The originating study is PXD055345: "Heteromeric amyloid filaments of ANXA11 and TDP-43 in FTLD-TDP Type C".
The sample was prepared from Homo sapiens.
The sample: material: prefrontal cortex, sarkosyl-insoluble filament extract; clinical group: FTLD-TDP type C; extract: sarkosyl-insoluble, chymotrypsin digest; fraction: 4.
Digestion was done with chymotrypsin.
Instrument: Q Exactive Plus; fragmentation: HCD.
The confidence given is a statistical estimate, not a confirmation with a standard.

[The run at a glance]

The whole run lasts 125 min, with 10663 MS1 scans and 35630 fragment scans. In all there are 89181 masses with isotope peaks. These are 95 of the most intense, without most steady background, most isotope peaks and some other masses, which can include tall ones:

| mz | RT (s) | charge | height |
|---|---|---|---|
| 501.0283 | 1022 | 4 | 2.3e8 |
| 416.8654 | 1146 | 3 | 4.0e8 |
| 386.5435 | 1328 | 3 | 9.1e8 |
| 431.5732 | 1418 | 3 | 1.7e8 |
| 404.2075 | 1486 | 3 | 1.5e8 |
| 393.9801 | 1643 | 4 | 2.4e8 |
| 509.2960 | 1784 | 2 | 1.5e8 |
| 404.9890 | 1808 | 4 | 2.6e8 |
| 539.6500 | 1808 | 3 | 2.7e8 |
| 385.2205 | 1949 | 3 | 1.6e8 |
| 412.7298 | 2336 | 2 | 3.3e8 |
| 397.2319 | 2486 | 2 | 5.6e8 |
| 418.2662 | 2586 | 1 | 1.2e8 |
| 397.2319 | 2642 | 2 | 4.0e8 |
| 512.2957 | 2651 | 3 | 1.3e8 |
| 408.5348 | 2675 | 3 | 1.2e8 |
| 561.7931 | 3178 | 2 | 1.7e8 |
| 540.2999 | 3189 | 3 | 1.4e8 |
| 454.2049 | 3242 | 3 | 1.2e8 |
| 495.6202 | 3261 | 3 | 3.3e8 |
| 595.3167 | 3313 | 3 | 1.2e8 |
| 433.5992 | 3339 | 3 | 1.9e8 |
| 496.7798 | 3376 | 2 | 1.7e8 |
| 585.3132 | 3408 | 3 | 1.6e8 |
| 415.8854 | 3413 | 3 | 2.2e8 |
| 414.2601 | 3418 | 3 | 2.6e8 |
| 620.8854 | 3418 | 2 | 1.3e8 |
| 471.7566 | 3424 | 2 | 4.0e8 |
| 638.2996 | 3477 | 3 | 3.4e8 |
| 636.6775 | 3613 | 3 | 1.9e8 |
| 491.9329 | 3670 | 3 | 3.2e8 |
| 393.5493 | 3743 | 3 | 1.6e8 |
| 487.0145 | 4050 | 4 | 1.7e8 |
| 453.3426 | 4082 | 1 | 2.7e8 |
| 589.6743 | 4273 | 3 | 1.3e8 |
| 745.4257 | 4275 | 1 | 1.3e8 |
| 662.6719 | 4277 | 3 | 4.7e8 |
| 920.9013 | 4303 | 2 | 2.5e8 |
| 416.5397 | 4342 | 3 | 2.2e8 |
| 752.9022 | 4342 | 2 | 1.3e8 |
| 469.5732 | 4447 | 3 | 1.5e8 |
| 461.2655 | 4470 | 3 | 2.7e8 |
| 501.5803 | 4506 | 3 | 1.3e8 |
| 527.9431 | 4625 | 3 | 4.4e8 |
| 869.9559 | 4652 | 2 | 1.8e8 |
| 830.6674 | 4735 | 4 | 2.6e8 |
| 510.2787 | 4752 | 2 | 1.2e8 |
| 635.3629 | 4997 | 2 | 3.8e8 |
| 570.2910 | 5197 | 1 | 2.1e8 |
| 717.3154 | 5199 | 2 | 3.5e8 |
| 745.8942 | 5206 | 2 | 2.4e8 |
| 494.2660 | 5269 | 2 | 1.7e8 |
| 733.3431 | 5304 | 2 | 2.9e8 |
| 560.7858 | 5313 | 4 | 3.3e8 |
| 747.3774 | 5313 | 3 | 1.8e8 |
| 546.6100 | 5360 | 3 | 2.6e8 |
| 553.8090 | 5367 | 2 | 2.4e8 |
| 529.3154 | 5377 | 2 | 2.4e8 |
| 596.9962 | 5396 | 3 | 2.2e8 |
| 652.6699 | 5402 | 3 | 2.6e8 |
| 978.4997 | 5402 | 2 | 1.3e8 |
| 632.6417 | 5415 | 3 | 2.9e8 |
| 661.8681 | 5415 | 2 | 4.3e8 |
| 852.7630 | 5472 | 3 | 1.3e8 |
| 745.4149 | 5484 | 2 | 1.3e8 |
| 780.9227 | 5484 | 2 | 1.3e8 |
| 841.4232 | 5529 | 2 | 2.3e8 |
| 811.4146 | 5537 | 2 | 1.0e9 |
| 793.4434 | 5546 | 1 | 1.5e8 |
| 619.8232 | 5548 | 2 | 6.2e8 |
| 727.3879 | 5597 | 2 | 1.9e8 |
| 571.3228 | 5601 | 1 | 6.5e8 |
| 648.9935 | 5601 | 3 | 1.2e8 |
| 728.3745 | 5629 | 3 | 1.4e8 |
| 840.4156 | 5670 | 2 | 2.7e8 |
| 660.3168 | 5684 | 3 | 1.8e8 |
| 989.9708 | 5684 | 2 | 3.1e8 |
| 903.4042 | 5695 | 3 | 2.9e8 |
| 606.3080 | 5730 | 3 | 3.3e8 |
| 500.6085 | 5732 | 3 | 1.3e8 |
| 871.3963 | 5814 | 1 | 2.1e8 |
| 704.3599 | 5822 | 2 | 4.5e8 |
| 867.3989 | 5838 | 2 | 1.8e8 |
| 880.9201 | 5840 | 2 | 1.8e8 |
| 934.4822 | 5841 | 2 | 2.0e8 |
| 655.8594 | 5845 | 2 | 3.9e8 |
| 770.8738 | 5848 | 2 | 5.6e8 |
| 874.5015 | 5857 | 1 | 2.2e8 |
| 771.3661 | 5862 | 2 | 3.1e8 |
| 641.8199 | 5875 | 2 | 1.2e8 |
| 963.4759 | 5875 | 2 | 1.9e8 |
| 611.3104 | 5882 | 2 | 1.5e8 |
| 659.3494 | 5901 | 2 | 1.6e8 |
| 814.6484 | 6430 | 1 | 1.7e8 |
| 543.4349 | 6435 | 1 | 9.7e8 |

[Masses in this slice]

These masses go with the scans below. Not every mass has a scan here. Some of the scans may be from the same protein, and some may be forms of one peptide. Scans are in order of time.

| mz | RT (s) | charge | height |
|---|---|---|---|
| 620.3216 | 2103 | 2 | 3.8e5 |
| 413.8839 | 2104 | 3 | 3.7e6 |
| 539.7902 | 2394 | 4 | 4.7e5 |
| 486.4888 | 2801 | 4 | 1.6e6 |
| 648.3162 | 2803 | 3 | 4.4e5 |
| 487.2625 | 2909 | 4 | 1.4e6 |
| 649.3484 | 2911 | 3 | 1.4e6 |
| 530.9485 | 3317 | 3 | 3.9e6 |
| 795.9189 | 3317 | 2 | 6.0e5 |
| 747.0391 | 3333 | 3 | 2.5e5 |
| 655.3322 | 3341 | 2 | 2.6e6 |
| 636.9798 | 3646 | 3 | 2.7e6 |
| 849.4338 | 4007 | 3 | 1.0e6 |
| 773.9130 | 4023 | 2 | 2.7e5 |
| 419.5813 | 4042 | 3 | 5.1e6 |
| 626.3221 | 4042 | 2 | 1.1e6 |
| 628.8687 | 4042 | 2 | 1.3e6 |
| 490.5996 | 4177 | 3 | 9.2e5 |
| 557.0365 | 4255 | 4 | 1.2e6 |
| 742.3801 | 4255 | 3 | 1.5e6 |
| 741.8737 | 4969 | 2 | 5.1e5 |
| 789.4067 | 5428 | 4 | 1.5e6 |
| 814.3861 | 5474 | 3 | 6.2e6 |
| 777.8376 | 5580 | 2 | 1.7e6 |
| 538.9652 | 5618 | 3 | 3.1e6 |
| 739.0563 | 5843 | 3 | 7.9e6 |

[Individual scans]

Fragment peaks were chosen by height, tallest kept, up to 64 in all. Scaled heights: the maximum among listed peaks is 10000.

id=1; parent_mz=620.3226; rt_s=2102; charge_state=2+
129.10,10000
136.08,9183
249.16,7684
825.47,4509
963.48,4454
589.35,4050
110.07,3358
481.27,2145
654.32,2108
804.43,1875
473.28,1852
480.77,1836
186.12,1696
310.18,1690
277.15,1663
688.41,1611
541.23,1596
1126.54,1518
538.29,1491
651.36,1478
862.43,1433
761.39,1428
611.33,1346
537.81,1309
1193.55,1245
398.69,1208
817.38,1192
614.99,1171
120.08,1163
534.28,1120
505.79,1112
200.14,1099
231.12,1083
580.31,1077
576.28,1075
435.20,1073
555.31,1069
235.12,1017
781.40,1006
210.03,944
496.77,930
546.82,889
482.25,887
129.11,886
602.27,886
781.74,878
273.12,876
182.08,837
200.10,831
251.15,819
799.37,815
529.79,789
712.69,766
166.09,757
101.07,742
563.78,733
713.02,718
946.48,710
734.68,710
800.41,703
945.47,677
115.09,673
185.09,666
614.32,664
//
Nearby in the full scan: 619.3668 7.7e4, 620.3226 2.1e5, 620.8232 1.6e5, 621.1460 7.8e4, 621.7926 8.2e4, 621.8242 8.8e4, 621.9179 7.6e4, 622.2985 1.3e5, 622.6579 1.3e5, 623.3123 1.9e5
Candidates:
#1 IYTTSNHIKY, 99%
From: Coatomer subunit alpha (COPA, P53621)
Fragment annotation: 182.08 = y1, 310.18 = y2, 761.39 = y6, 862.43 = y7, 963.48 = y8, 482.25 = y8++, 1126.54 = y9, 563.78 = y9++, 277.15 = b2, 817.38 = b7, 529.79 = b9++, 945.47 = y8-H2O, 799.37 = b7-H2O, 249.16 = a2, 611.33 = parent-H2O++, 110.07 = imm H, 136.08 = imm Y

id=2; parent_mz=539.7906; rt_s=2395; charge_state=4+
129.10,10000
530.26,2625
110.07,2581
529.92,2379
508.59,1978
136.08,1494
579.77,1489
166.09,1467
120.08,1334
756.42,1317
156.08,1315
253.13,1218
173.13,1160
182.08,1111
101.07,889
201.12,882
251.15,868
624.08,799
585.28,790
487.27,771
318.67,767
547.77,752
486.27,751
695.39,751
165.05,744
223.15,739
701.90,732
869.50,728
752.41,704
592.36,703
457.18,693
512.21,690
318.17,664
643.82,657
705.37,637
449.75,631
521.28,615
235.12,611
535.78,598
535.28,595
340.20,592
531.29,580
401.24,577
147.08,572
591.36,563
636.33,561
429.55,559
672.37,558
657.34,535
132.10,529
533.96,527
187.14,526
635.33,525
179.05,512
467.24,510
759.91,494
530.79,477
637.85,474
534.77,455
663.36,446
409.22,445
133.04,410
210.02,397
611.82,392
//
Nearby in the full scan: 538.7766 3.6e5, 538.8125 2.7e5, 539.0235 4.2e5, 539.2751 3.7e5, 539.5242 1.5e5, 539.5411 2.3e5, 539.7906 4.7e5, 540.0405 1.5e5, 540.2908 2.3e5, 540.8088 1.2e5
Candidates: no peptide assigned

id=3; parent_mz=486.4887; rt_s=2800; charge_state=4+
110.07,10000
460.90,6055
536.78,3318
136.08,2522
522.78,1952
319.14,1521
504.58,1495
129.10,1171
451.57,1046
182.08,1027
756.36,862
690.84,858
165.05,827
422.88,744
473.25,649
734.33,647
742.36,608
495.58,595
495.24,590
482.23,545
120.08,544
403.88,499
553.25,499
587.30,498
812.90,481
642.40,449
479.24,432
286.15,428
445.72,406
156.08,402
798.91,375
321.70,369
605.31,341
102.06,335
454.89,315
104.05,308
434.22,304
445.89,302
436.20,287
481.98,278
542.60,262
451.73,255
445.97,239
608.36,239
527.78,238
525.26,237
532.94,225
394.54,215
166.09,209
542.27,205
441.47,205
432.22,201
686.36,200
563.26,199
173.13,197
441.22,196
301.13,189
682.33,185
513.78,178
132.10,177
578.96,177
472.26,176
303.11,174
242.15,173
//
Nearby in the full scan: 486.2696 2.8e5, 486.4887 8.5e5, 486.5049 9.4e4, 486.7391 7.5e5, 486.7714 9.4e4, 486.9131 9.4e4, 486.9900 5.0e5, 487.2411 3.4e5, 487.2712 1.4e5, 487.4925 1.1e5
Candidates:
#1 ERERPAYAVHGNMLHY, 99%
From: Coatomer subunit alpha (COPA, P53621)
Fragment annotation: 182.08 = y1, 319.14 = y2, 432.22 = y3, 563.26 = y4, 734.33 = y6, 436.20 = y7++, 286.15 = b2, 451.73 = b7++, 536.78 = b9++, 605.31 = b10++, 403.88 = b10+++, 422.88 = b11+++, 690.84 = b12++, 460.90 = b12+++, 756.36 = b13++, 504.58 = b13+++, 812.90 = b14++, 542.27 = b14+++, 301.13 = y2-H2O, 527.78 = b9-H2O++, 682.33 = b12-NH3++, 102.06 = a1, 481.98 = parent-H2O++++, 482.23 = parent-NH3++++, 303.11 = internal GNM, 104.05 = imm M, 110.07 = imm H, 136.08 = imm Y, 542.60 = b14+++ isotope

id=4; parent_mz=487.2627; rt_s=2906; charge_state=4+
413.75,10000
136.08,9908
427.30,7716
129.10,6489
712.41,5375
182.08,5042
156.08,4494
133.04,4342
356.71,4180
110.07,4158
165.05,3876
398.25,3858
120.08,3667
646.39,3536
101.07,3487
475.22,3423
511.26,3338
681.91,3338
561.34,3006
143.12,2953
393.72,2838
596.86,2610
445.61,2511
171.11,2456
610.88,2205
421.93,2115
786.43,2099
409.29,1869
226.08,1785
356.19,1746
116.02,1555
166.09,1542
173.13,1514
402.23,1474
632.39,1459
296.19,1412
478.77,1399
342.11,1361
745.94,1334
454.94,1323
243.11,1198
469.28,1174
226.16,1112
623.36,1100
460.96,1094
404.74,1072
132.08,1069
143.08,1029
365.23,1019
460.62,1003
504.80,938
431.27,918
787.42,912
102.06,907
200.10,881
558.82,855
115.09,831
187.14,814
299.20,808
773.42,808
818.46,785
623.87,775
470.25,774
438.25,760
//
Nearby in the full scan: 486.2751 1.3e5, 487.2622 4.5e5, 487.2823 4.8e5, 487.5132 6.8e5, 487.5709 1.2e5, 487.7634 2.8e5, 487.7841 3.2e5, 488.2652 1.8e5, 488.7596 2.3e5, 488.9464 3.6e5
Candidates:
#1 ARQKLDPKIAVAAQNC[Carbamidomethyl]Y, 99%
From: Triosephosphate isomerase (TPI1, P60174)
Fragment annotation: 182.08 = y1, 342.11 = y2, 299.20 = b5++, 712.41 = b6, 356.71 = b6++, 469.28 = b8++, 561.34 = b10++, 610.88 = b11++, 646.39 = b12++, 431.27 = b12+++, 681.91 = b13++, 454.94 = b13+++, 745.94 = b14++, 101.07 = imm Q, 133.04 = imm C(cam), 136.08 = imm Y

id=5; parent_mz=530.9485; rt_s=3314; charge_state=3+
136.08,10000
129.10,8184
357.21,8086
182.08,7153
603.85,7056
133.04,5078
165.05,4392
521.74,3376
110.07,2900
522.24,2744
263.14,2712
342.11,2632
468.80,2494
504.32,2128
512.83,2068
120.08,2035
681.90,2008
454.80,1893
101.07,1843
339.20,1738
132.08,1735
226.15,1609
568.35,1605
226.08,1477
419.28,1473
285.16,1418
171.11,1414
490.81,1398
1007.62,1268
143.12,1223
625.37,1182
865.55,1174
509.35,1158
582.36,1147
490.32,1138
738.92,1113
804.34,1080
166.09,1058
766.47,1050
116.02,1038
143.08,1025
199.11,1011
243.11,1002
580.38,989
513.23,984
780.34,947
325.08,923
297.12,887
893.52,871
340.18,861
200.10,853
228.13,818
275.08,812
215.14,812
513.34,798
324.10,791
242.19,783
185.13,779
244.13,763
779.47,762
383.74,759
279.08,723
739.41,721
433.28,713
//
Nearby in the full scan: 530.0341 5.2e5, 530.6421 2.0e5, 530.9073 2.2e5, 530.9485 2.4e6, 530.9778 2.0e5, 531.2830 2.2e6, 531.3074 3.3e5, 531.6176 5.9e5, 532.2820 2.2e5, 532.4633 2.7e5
Relative to scan 4, this peptide measures about 355.20 Da lighter. Recurring here: scan 4's y1 and y2. Shifted by that mass, divided by the ion's charge: scan 4's b6 to 357.21 (b3 here), b10++ to 383.74 (b7++ here), b11++ to 433.28 (b8++ here), b12++ to 468.80 (b9++ here), b13++ to 504.32 (b10++ here).
Candidates:
#1 KLDPKIAVAAQNC[Carbamidomethyl]Y, 99%
From: Triosephosphate isomerase (TPI1, P60174)
Fragment annotation: 182.08 = y1, 342.11 = y2, 242.19 = b2, 357.21 = b3, 582.36 = b5, 383.74 = b7++, 865.55 = b8, 433.28 = b8++, 468.80 = b9++, 1007.62 = b10, 504.32 = b10++, 568.35 = b11++, 625.37 = b12++, 324.10 = y2-H2O, 339.20 = b3-H2O, 340.18 = b3-NH3, 509.35 = internal PKIAV, 580.38 = internal PKIAVA, 101.07 = imm Q, 133.04 = imm C(cam), 136.08 = imm Y

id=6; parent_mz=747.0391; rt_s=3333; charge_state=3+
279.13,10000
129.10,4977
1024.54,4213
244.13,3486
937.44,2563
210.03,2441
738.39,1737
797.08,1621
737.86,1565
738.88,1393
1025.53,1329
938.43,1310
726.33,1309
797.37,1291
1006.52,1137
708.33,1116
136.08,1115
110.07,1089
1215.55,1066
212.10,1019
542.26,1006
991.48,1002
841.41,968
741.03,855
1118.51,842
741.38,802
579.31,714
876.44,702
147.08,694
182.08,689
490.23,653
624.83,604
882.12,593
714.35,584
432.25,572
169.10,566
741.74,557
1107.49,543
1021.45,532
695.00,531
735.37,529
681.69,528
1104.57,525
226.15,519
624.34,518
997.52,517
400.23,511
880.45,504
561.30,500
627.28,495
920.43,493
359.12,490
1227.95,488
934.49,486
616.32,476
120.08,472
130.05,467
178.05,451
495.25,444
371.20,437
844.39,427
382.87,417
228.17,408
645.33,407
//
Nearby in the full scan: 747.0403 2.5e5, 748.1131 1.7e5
Candidates:
#1 KVPPTQSNTAPPPYSPSPNPY, 90%
From: Protein FAM168A (FAM168A, Q92567)
Fragment annotation: 182.08 = y1, 279.13 = y2, 490.23 = y4, 1021.45 = y9, 1118.51 = y10, 1215.55 = y11, 228.17 = b2, 1024.54 = b10, 561.30 = b11++, 1006.52 = b10-H2O, 1104.57 = b11-NH3, 741.03 = parent-H2O+++, 542.26 = internal PPPYS, 136.08 = imm Y

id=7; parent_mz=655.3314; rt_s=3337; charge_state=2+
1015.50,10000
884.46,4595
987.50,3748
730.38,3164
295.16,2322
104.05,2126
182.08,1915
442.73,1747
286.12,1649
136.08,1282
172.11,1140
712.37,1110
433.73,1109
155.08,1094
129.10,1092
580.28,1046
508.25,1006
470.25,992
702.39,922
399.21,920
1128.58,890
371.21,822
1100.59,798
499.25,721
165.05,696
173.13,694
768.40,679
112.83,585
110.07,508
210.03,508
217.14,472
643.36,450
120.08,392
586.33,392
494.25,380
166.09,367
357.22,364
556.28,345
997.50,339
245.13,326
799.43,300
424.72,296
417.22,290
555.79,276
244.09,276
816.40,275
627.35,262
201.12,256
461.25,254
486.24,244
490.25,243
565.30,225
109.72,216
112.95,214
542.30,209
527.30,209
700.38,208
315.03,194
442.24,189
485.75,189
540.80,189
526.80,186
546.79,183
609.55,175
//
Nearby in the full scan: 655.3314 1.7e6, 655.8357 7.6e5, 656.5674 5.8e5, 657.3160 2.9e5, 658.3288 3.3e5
Candidates:
#1 SLRQTGSPGMIY, 99%
From: Voltage-gated potassium channel subunit beta-2 (KCNAB2, Q13303)
Fragment annotation: 182.08 = y1, 295.16 = y2, 580.28 = y5, 201.12 = b2, 357.22 = b3, 586.33 = b5, 643.36 = b6, 730.38 = b7, 884.46 = b9, 442.73 = b9++, 1015.50 = b10, 508.25 = b10++, 1128.58 = b11, 712.37 = b7-H2O, 433.73 = b9-H2O++, 997.50 = b10-H2O, 499.25 = b10-H2O++, 555.79 = b11-H2O++, 556.28 = b11-NH3++, 173.13 = a2, 702.39 = a7, 987.50 = a10, 1100.59 = a11, 155.08 = internal PG, 217.14 = internal MI-CO, 245.13 = internal MI, 286.12 = internal PGM, 399.21 = internal PGMI, 104.05 = imm M, 136.08 = imm Y

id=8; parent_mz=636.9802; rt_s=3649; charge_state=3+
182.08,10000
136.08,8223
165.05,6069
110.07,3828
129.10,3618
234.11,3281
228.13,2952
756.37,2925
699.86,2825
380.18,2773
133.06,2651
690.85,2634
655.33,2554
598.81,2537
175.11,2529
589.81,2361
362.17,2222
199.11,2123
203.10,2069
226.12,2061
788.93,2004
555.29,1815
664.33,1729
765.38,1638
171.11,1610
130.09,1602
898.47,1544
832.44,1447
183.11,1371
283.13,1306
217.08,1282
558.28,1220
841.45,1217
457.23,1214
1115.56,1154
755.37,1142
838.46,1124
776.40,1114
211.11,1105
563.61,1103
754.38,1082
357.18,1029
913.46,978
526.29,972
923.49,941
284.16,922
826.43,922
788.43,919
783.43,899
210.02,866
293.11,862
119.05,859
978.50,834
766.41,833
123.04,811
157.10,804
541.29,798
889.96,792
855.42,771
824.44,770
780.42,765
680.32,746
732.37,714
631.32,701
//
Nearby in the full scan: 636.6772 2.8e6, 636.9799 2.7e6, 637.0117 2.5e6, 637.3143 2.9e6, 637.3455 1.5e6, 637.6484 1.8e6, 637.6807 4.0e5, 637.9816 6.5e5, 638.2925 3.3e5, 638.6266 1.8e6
Candidates:
#1 TTPQHTAIGAHPVSMPTY, 90%
From: Protein FAM168A (FAM168A, Q92567)
Fragment annotation: 182.08 = y1, 283.13 = y2, 380.18 = y3, 203.10 = b2, 978.50 = b10, 1115.56 = b11, 558.28 = b11++, 699.86 = b14++, 765.38 = b15++, 362.17 = y3-H2O, 690.85 = b14-H2O++, 756.37 = b15-H2O++, 855.42 = b17-H2O++, 175.11 = a2, 171.11 = internal IG, 199.11 = internal TP, 226.12 = internal PQ, 284.16 = internal PVS, 110.07 = imm H, 136.08 = imm Y

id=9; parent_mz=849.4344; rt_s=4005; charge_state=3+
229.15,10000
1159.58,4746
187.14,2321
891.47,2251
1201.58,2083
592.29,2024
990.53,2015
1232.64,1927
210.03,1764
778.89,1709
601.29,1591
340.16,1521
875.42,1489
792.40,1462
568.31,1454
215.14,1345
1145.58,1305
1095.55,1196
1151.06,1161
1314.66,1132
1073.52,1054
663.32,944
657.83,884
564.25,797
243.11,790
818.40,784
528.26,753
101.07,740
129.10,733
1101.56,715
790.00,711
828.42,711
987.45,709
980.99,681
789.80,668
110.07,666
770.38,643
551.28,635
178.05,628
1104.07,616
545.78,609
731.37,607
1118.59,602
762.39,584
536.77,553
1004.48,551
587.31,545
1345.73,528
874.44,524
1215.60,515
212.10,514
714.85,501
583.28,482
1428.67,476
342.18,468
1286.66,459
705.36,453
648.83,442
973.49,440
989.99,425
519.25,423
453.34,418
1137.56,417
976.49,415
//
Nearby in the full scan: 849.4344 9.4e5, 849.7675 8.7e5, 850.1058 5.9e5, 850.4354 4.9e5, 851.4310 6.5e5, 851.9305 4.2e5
Candidates:
#1 TLESRGSSGPTQINQVVSHPNQPL, 99%
From: Striatin-4 (STRN4, Q9NRL3)
Fragment annotation: 229.15 = y2, 568.31 = y5, 792.40 = y7, 891.47 = y8, 990.53 = y9, 1118.59 = y10, 1232.64 = y11, 1345.73 = y12, 215.14 = b2, 587.31 = b5, 731.37 = b7, 818.40 = b8, 875.42 = b9, 1073.52 = b11, 1201.58 = b12, 601.29 = b12++, 1314.66 = b13, 657.83 = b13++, 714.85 = b14++, 778.89 = b15++, 828.42 = b16++, 989.99 = b19++, 1095.55 = b21++, 1159.58 = b22++, 551.28 = y5-NH3, 874.44 = y8-NH3, 1101.56 = y10-NH3, 1215.60 = y11-NH3, 528.26 = b11-H2O++, 592.29 = b12-H2O++, 648.83 = b13-H2O++, 770.38 = b15-NH3++, 980.99 = b19-H2O++, 1151.06 = b22-NH3++, 187.14 = a2, 1286.66 = a13, 212.10 = internal PN, 243.11 = internal NQ, 340.16 = internal PNQ, 342.18 = internal NQV, 101.07 = imm Q, 110.07 = imm H

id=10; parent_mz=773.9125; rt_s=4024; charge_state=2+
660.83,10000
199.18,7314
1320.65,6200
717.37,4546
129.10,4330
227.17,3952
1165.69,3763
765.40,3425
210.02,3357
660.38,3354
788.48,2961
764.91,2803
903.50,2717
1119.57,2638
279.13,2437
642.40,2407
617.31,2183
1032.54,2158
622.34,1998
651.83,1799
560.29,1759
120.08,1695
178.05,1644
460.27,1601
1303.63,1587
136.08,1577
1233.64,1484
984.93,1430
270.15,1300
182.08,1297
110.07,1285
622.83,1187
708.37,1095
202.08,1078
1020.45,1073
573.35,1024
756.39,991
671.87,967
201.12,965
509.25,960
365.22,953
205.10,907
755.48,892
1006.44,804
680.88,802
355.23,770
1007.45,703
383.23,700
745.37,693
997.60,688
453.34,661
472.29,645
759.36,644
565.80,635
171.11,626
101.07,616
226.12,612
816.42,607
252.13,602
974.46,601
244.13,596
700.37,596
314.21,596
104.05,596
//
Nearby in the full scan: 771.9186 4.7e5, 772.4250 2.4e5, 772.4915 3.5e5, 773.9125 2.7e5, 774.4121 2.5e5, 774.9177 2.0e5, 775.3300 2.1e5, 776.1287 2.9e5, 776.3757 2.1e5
Candidates:
#1 ILSNSEDKSIRVW, 99%
From: Coatomer subunit alpha (COPA, P53621)
Fragment annotation: 205.10 = y1, 460.27 = y3, 573.35 = y4, 660.38 = y5, 788.48 = y6, 903.50 = y7, 1032.54 = y8, 1119.57 = y9, 560.29 = y9++, 1233.64 = y10, 617.31 = y10++, 1320.65 = y11, 660.83 = y11++, 717.37 = y12++, 227.17 = b2, 314.21 = b3, 759.36 = b7, 974.46 = b9, 622.34 = b11++, 671.87 = b12++, 1303.63 = y11-NH3, 651.83 = y11-H2O++, 708.37 = y12-H2O++, 199.18 = a2, 764.91 = parent-H2O++, 765.40 = parent-NH3++, 201.12 = internal LS, 202.08 = internal SN, 244.13 = internal DK

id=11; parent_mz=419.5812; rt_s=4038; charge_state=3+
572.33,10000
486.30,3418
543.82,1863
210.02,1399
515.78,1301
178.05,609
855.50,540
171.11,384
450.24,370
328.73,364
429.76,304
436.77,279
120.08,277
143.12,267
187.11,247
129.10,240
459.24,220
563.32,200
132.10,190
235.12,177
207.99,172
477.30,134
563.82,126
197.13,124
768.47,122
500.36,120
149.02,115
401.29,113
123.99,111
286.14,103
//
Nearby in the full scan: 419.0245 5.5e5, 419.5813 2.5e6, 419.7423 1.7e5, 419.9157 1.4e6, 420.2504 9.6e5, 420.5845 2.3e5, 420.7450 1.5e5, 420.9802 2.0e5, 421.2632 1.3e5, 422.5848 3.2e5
Candidates:
#1 LGDVSERVRIL, 99%
From: Coatomer subunit alpha (COPA, P53621)
Fragment annotation: 132.10 = y1, 401.29 = y3, 500.36 = y4, 328.73 = y5++, 436.77 = y7++, 486.30 = y8++, 543.82 = y9++, 572.33 = y10++, 171.11 = b2, 286.14 = b3, 563.32 = b10++, 768.47 = y6-NH3, 855.50 = y7-NH3, 477.30 = y8-H2O++, 563.82 = y10-NH3++, 143.12 = a2, 187.11 = internal VS

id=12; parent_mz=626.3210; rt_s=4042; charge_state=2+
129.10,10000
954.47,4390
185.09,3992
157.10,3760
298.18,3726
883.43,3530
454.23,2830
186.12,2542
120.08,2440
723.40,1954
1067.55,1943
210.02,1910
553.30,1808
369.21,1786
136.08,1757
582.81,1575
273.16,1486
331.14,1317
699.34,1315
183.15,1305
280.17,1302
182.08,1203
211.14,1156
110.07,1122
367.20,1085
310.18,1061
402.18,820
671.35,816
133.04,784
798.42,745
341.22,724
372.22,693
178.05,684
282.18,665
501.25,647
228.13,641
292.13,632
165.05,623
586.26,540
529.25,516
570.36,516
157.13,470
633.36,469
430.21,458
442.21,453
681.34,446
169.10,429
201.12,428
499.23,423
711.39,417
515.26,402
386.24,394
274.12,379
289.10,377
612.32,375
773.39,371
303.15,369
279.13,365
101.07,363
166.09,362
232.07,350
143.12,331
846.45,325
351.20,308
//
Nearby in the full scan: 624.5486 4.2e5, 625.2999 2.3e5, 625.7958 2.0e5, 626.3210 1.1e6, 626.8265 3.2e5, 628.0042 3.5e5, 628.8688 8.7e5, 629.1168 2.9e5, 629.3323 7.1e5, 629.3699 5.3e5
Candidates:
#1 SPLAC[Carbamidomethyl]GIVSGKY, 99%
From: Voltage-gated potassium channel subunit beta-2 (KCNAB2, Q13303)
Fragment annotation: 182.08 = y1, 310.18 = y2, 367.20 = y3, 454.23 = y4, 553.30 = y5, 723.40 = y7, 883.43 = y8, 954.47 = y9, 1067.55 = y10, 582.81 = y11++, 185.09 = b2, 298.18 = b3, 369.21 = b4, 529.25 = b5, 586.26 = b6, 699.34 = b7, 798.42 = b8, 280.17 = b3-H2O, 351.20 = b4-H2O, 681.34 = b7-H2O, 157.10 = a2, 341.22 = a4, 501.25 = a5, 671.35 = a7, 183.15 = internal PL-CO, 186.12 = internal GK, 211.14 = internal PL, 232.07 = internal AC[Carbamidomethyl], 273.16 = internal SGK, 282.18 = internal PLA, 289.10 = internal AC[Carbamidomethyl]G, 331.14 = internal C[Carbamidomethyl]GI, 372.22 = internal VSGK, 402.18 = internal LAC[Carbamidomethyl]G, 430.21 = internal C[Carbamidomethyl]GIV, 442.21 = internal PLAC[Carbamidomethyl], 499.23 = internal PLAC[Carbamidomethyl]G, 612.32 = internal PLAC[Carbamidomethyl]GI, 133.04 = imm C(cam), 136.08 = imm Y

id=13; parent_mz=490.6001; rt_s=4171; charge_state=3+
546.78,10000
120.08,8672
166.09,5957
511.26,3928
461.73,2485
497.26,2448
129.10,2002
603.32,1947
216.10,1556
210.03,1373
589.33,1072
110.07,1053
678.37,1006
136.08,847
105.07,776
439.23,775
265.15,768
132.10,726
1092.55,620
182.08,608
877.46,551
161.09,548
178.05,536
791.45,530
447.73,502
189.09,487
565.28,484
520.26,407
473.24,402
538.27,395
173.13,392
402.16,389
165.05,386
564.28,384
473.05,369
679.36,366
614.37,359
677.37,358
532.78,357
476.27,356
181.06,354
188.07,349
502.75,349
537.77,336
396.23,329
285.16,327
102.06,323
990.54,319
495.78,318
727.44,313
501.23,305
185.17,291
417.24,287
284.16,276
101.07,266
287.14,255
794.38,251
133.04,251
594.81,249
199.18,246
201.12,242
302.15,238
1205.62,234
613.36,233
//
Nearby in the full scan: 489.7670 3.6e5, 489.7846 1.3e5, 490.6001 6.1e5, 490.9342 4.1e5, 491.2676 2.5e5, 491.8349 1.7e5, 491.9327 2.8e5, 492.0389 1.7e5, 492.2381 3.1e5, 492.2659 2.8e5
Candidates:
#1 SQADVHRQVAIVF, 99%
From: Proto-oncogene c-Rel (REL, Q04864) (or a close relative)
Fragment annotation: 166.09 = y1, 265.15 = y2, 216.10 = b2, 287.14 = b3, 402.16 = b4, 501.23 = b5, 794.38 = b7, 461.73 = b8++, 511.26 = b9++, 1092.55 = b10, 546.78 = b10++, 603.32 = b11++, 502.75 = b9-NH3++, 537.77 = b10-H2O++, 538.27 = b10-NH3++, 594.81 = b11-NH3++, 473.24 = a5, 101.07 = imm Q, 110.07 = imm H, 120.08 = imm F

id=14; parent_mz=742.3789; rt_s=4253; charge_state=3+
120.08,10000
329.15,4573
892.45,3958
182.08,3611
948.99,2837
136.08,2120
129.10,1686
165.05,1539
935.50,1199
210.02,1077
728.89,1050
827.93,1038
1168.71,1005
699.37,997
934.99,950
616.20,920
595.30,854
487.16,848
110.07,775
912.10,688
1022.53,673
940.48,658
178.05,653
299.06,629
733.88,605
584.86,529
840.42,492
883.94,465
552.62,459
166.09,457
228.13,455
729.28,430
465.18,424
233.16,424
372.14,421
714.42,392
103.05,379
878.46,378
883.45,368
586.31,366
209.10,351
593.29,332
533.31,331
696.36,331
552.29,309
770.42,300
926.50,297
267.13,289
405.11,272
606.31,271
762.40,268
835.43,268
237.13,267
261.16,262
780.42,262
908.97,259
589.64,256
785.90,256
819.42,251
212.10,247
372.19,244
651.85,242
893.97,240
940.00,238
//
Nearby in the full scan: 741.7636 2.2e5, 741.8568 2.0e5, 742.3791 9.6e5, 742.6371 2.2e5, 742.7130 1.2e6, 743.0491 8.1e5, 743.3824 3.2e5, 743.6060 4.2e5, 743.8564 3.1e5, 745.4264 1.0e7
Candidates:
#1 KNEITKKVQVPNC[Carbamidomethyl]DEIFY, 90%
From: Coatomer subunit alpha (COPA, P53621)
Fragment annotation: 182.08 = y1, 329.15 = y2, 372.19 = b3, 714.42 = b6, 1168.71 = b10, 584.86 = b10++, 770.42 = b13++, 827.93 = b14++, 892.45 = b15++, 948.99 = b16++, 1022.53 = b17++, 819.42 = b14-NH3++, 883.45 = b15-H2O++, 883.94 = b15-NH3++, 940.48 = b16-NH3++, 212.10 = internal PN, 228.13 = internal VQ, 233.16 = internal IF-CO, 261.16 = internal IF, 405.11 = internal C[Carbamidomethyl]DE, 487.16 = internal PNC[Carbamidomethyl]D, 616.20 = internal PNC[Carbamidomethyl]DE, 120.08 = imm F, 136.08 = imm Y

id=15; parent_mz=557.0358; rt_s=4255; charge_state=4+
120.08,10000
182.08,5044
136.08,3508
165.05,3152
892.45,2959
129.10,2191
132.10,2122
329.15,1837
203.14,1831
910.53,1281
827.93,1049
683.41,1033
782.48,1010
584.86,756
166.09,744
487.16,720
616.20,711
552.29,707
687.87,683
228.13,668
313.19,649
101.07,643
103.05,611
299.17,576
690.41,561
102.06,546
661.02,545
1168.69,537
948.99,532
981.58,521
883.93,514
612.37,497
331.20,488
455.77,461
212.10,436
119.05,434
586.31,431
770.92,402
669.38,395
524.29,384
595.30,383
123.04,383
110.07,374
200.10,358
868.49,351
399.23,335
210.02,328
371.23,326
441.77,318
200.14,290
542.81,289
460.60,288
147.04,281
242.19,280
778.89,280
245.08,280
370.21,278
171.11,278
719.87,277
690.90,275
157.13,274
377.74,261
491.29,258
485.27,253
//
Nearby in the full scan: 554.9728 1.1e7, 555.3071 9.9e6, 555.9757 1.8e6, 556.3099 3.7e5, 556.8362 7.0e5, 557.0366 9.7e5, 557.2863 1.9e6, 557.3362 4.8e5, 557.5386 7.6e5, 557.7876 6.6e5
The same neutral mass as scan 14, at another charge and at about the same time. Recurring here: scan 14's b10, b10++, b14++, b15++, b16++, y1 and y2.
Candidates:
#1 KNEITKKVQVPNC[Carbamidomethyl]DEIFY, 90%
From: Coatomer subunit alpha (COPA, P53621)
Fragment annotation: 182.08 = y1, 329.15 = y2, 485.27 = b4, 1168.69 = b10, 584.86 = b10++, 690.41 = b12++, 460.60 = b12+++, 827.93 = b14++, 552.29 = b14+++, 892.45 = b15++, 595.30 = b15+++, 948.99 = b16++, 883.93 = b15-NH3++, 200.14 = internal VQ-CO, 212.10 = internal PN, 228.13 = internal VQ, 245.08 = internal DE, 487.16 = internal PNC[Carbamidomethyl]D, 616.20 = internal PNC[Carbamidomethyl]DE, 101.07 = imm Q, 102.06 = imm E, 120.08 = imm F, 136.08 = imm Y

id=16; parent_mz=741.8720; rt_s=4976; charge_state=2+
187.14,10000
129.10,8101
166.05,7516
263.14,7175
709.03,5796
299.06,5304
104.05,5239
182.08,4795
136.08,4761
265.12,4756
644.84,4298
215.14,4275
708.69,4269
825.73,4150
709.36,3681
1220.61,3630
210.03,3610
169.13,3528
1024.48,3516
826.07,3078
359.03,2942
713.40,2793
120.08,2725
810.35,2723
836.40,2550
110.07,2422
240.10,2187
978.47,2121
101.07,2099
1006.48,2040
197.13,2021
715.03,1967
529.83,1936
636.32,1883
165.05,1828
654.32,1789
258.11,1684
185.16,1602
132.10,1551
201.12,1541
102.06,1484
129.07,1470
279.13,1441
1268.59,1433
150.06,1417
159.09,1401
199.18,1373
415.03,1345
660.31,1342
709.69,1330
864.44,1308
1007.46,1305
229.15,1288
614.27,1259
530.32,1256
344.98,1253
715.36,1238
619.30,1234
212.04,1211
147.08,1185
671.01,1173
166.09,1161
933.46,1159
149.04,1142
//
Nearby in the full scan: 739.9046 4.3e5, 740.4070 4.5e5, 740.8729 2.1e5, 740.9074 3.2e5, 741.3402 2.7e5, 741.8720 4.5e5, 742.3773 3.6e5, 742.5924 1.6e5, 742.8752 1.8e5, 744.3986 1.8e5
Candidates:
#1 TISGASHPIC[Carbamidomethyl]PVML, 90%
From: 2-amino-3-ketobutyrate coenzyme A ligase, mitochondrial (GCAT, O75600)
Fragment annotation: 132.10 = y1, 263.14 = y2, 619.30 = y5, 1268.59 = y12, 215.14 = b2, 654.32 = b7, 864.44 = b9, 1024.48 = b10, 1220.61 = b12, 197.13 = b2-H2O, 636.32 = b7-H2O, 1006.48 = b10-H2O, 187.14 = a2, 104.05 = imm M, 110.07 = imm H

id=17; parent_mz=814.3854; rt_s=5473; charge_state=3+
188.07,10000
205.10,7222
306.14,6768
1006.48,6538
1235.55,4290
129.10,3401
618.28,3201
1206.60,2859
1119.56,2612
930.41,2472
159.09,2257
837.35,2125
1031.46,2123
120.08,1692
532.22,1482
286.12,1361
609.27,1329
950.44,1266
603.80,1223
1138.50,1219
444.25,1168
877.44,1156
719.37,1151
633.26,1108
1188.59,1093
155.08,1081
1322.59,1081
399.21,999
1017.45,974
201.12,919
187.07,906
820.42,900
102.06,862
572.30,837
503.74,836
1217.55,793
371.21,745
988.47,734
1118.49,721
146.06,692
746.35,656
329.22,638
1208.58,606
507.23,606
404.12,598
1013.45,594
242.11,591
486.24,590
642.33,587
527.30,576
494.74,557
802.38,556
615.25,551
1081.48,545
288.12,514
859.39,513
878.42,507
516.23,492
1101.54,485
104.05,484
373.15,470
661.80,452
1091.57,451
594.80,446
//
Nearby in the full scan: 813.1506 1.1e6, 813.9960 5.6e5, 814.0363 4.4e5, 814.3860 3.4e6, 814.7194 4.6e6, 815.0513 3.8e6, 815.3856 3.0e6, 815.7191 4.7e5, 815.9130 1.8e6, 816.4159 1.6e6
Candidates:
#1 KVTN[Deamidated]GAFTGEISPGMIKDC[Carbamidomethyl]GATW, 98%
From: Triosephosphate isomerase (TPI1, P60174)
Fragment annotation: 205.10 = y1, 306.14 = y2, 837.35 = y7, 950.44 = y8, 1081.48 = y9, 1138.50 = y10, 1235.55 = y11, 618.28 = y11++, 1322.59 = y12, 661.80 = y12++, 329.22 = b3, 444.25 = b4, 572.30 = b6, 719.37 = b7, 820.42 = b8, 877.44 = b9, 1006.48 = b10, 503.74 = b10++, 1119.56 = b11, 1206.60 = b12, 603.80 = b12++, 1217.55 = y11-H2O, 609.27 = y11-H2O++, 988.47 = b10-H2O, 494.74 = b10-H2O++, 1188.59 = b12-H2O, 594.80 = b12-H2O++, 1091.57 = a11, 155.08 = internal PG, 187.07 = internal GE, 201.12 = internal VT, 242.11 = internal SPG, 286.12 = internal PGM, 288.12 = internal TGE, 373.15 = internal SPGM, 399.21 = internal PGMI, 404.12 = internal DC[Carbamidomethyl]GA, 527.30 = internal PGMIK, 642.33 = internal PGMIKD, 102.06 = imm E, 104.05 = imm M, 120.08 = imm F, 159.09 = imm W

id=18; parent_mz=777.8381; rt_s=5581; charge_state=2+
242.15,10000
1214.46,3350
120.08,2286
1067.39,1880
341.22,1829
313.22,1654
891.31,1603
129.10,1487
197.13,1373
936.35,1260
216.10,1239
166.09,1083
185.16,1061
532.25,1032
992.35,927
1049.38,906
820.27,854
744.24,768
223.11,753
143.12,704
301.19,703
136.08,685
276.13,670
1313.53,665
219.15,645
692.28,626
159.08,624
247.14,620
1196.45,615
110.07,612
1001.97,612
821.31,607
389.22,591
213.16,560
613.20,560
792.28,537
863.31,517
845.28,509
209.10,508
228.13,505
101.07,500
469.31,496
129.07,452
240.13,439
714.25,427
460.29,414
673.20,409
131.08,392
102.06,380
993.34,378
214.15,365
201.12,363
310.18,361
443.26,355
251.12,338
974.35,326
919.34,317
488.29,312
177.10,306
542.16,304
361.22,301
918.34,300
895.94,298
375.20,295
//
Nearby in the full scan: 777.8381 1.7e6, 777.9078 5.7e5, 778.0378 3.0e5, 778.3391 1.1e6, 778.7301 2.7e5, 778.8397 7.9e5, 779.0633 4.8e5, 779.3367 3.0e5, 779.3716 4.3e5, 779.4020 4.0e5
Candidates:
#1 GALVFMDEC[Carbamidomethyl]HATGF, 99%
From: 2-amino-3-ketobutyrate coenzyme A ligase, mitochondrial (GCAT, O75600)
Fragment annotation: 166.09 = y1, 223.11 = y2, 532.25 = y5, 692.28 = y6, 936.35 = y8, 1067.39 = y9, 1214.46 = y10, 1313.53 = y11, 129.07 = b2, 242.15 = b3, 341.22 = b4, 488.29 = b5, 918.34 = y8-H2O, 1049.38 = y9-H2O, 1196.45 = y10-H2O, 101.07 = a2, 214.15 = a3, 313.22 = a4, 460.29 = a5, 131.08 = internal TG-CO, 159.08 = internal TG, 185.16 = internal LV-CO, 209.10 = internal HA, 213.16 = internal LV, 219.15 = internal VF-CO, 247.14 = internal VF, 542.16 = internal DEC[Carbamidomethyl]H, 102.06 = imm E, 110.07 = imm H, 120.08 = imm F, 919.34 = y8-H2O isotope

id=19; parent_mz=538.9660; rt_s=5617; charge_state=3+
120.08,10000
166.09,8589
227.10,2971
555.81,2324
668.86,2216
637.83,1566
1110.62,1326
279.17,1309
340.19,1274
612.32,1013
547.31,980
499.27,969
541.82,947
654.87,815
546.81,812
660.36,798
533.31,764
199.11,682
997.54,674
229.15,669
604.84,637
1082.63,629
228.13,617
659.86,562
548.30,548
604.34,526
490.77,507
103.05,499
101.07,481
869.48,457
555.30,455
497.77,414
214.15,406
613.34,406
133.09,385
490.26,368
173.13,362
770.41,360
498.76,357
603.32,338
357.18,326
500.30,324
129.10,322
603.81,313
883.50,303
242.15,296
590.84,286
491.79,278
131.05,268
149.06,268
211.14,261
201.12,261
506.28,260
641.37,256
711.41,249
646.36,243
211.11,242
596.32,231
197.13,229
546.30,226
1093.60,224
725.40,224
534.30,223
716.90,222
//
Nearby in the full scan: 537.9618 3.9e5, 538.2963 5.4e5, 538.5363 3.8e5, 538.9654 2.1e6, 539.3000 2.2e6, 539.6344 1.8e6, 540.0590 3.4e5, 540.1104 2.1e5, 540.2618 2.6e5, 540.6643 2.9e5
Candidates:
#1 QREKVEVQLPELF, 99%
From: Voltage-gated potassium channel subunit beta-2 (KCNAB2, Q13303)
Fragment annotation: 166.09 = y1, 279.17 = y2, 641.37 = b5, 770.41 = b6, 869.48 = b7, 997.54 = b8, 499.27 = b8++, 1110.62 = b9, 555.81 = b9++, 604.34 = b10++, 668.86 = b11++, 725.40 = b12++, 490.26 = b8-H2O++, 1093.60 = b9-NH3, 546.81 = b9-H2O++, 547.31 = b9-NH3++, 659.86 = b11-H2O++, 101.07 = a1, 1082.63 = a9, 199.11 = internal PE-CO, 211.14 = internal LP, 214.15 = internal QL-CO, 227.10 = internal PE, 228.13 = internal VQ, 242.15 = internal QL, 340.19 = internal LPE, 357.18 = internal EVQ, 120.08 = imm F, 604.84 = b10++ isotope, 660.36 = b11-H2O++ isotope

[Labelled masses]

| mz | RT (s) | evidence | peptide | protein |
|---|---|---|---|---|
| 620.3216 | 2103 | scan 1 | IYTTSNHIKY | COPA |
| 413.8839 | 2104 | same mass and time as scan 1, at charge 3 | IYTTSNHIKY | COPA |
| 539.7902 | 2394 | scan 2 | not assigned | - |
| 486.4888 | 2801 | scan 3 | ERERPAYAVHGNMLHY | COPA |
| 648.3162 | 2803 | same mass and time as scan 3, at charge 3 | ERERPAYAVHGNMLHY | COPA |
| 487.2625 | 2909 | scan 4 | ARQKLDPKIAVAAQNC[Carbamidomethyl]Y | TPI1 |
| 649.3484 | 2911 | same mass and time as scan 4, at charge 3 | ARQKLDPKIAVAAQNC[Carbamidomethyl]Y | TPI1 |
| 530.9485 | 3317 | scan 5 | KLDPKIAVAAQNC[Carbamidomethyl]Y | TPI1 |
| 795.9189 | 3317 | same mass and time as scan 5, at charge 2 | KLDPKIAVAAQNC[Carbamidomethyl]Y | TPI1 |
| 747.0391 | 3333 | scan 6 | KVPPTQSNTAPPPYSPSPNPY | FAM168A |
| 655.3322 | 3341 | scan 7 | SLRQTGSPGMIY | KCNAB2 |
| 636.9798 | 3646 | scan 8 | TTPQHTAIGAHPVSMPTY | FAM168A |
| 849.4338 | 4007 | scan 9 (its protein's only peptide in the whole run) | TLESRGSSGPTQINQVVSHPNQPL | STRN4 (rests on one peptide) |
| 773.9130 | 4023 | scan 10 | ILSNSEDKSIRVW | COPA |
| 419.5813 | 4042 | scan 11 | LGDVSERVRIL | COPA |
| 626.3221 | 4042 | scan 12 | SPLAC[Carbamidomethyl]GIVSGKY | KCNAB2 |
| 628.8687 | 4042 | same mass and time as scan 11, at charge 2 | LGDVSERVRIL | COPA |
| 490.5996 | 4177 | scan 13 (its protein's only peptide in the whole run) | SQADVHRQVAIVF | REL (or a close relative) (rests on one peptide) |
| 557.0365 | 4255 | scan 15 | KNEITKKVQVPNC[Carbamidomethyl]DEIFY | COPA |
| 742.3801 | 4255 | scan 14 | KNEITKKVQVPNC[Carbamidomethyl]DEIFY | COPA |
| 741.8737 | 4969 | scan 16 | TISGASHPIC[Carbamidomethyl]PVML | GCAT |
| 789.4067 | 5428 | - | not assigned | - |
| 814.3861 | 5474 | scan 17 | KVTN[Deamidated]GAFTGEISPGMIKDC[Carbamidomethyl]GATW | TPI1 |
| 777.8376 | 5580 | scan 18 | GALVFMDEC[Carbamidomethyl]HATGF | GCAT |
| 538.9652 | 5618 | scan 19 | QREKVEVQLPELF | KCNAB2 |
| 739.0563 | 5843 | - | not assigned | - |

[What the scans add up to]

- Scans 1, 3, 10, 11, 14 and 15: 5 peptides of Coatomer subunit alpha (COPA, P53621). These scans cover residues 264-276, 320-335, 441-458, 542-551 and 739-749 of its 1224 residues.
- Scans 4, 5 and 17: 3 peptides of Triosephosphate isomerase (TPI1, P60174). These scans cover residues 52-91 of its 249 residues.
- Scans 6 and 8: 2 peptides of Protein FAM168A (FAM168A, Q92567). These scans cover residues 110-130 and 212-229 of its 244 residues.
- Scans 7, 12 and 19: 3 peptides of Voltage-gated potassium channel subunit beta-2 (KCNAB2, Q13303). These scans cover residues 14-25, 221-233 and 244-255 of its 367 residues.
- Scans 16 and 18: 2 peptides of 2-amino-3-ketobutyrate coenzyme A ligase, mitochondrial (GCAT, O75600). These scans cover residues 225-238 and 340-353 of its 419 residues.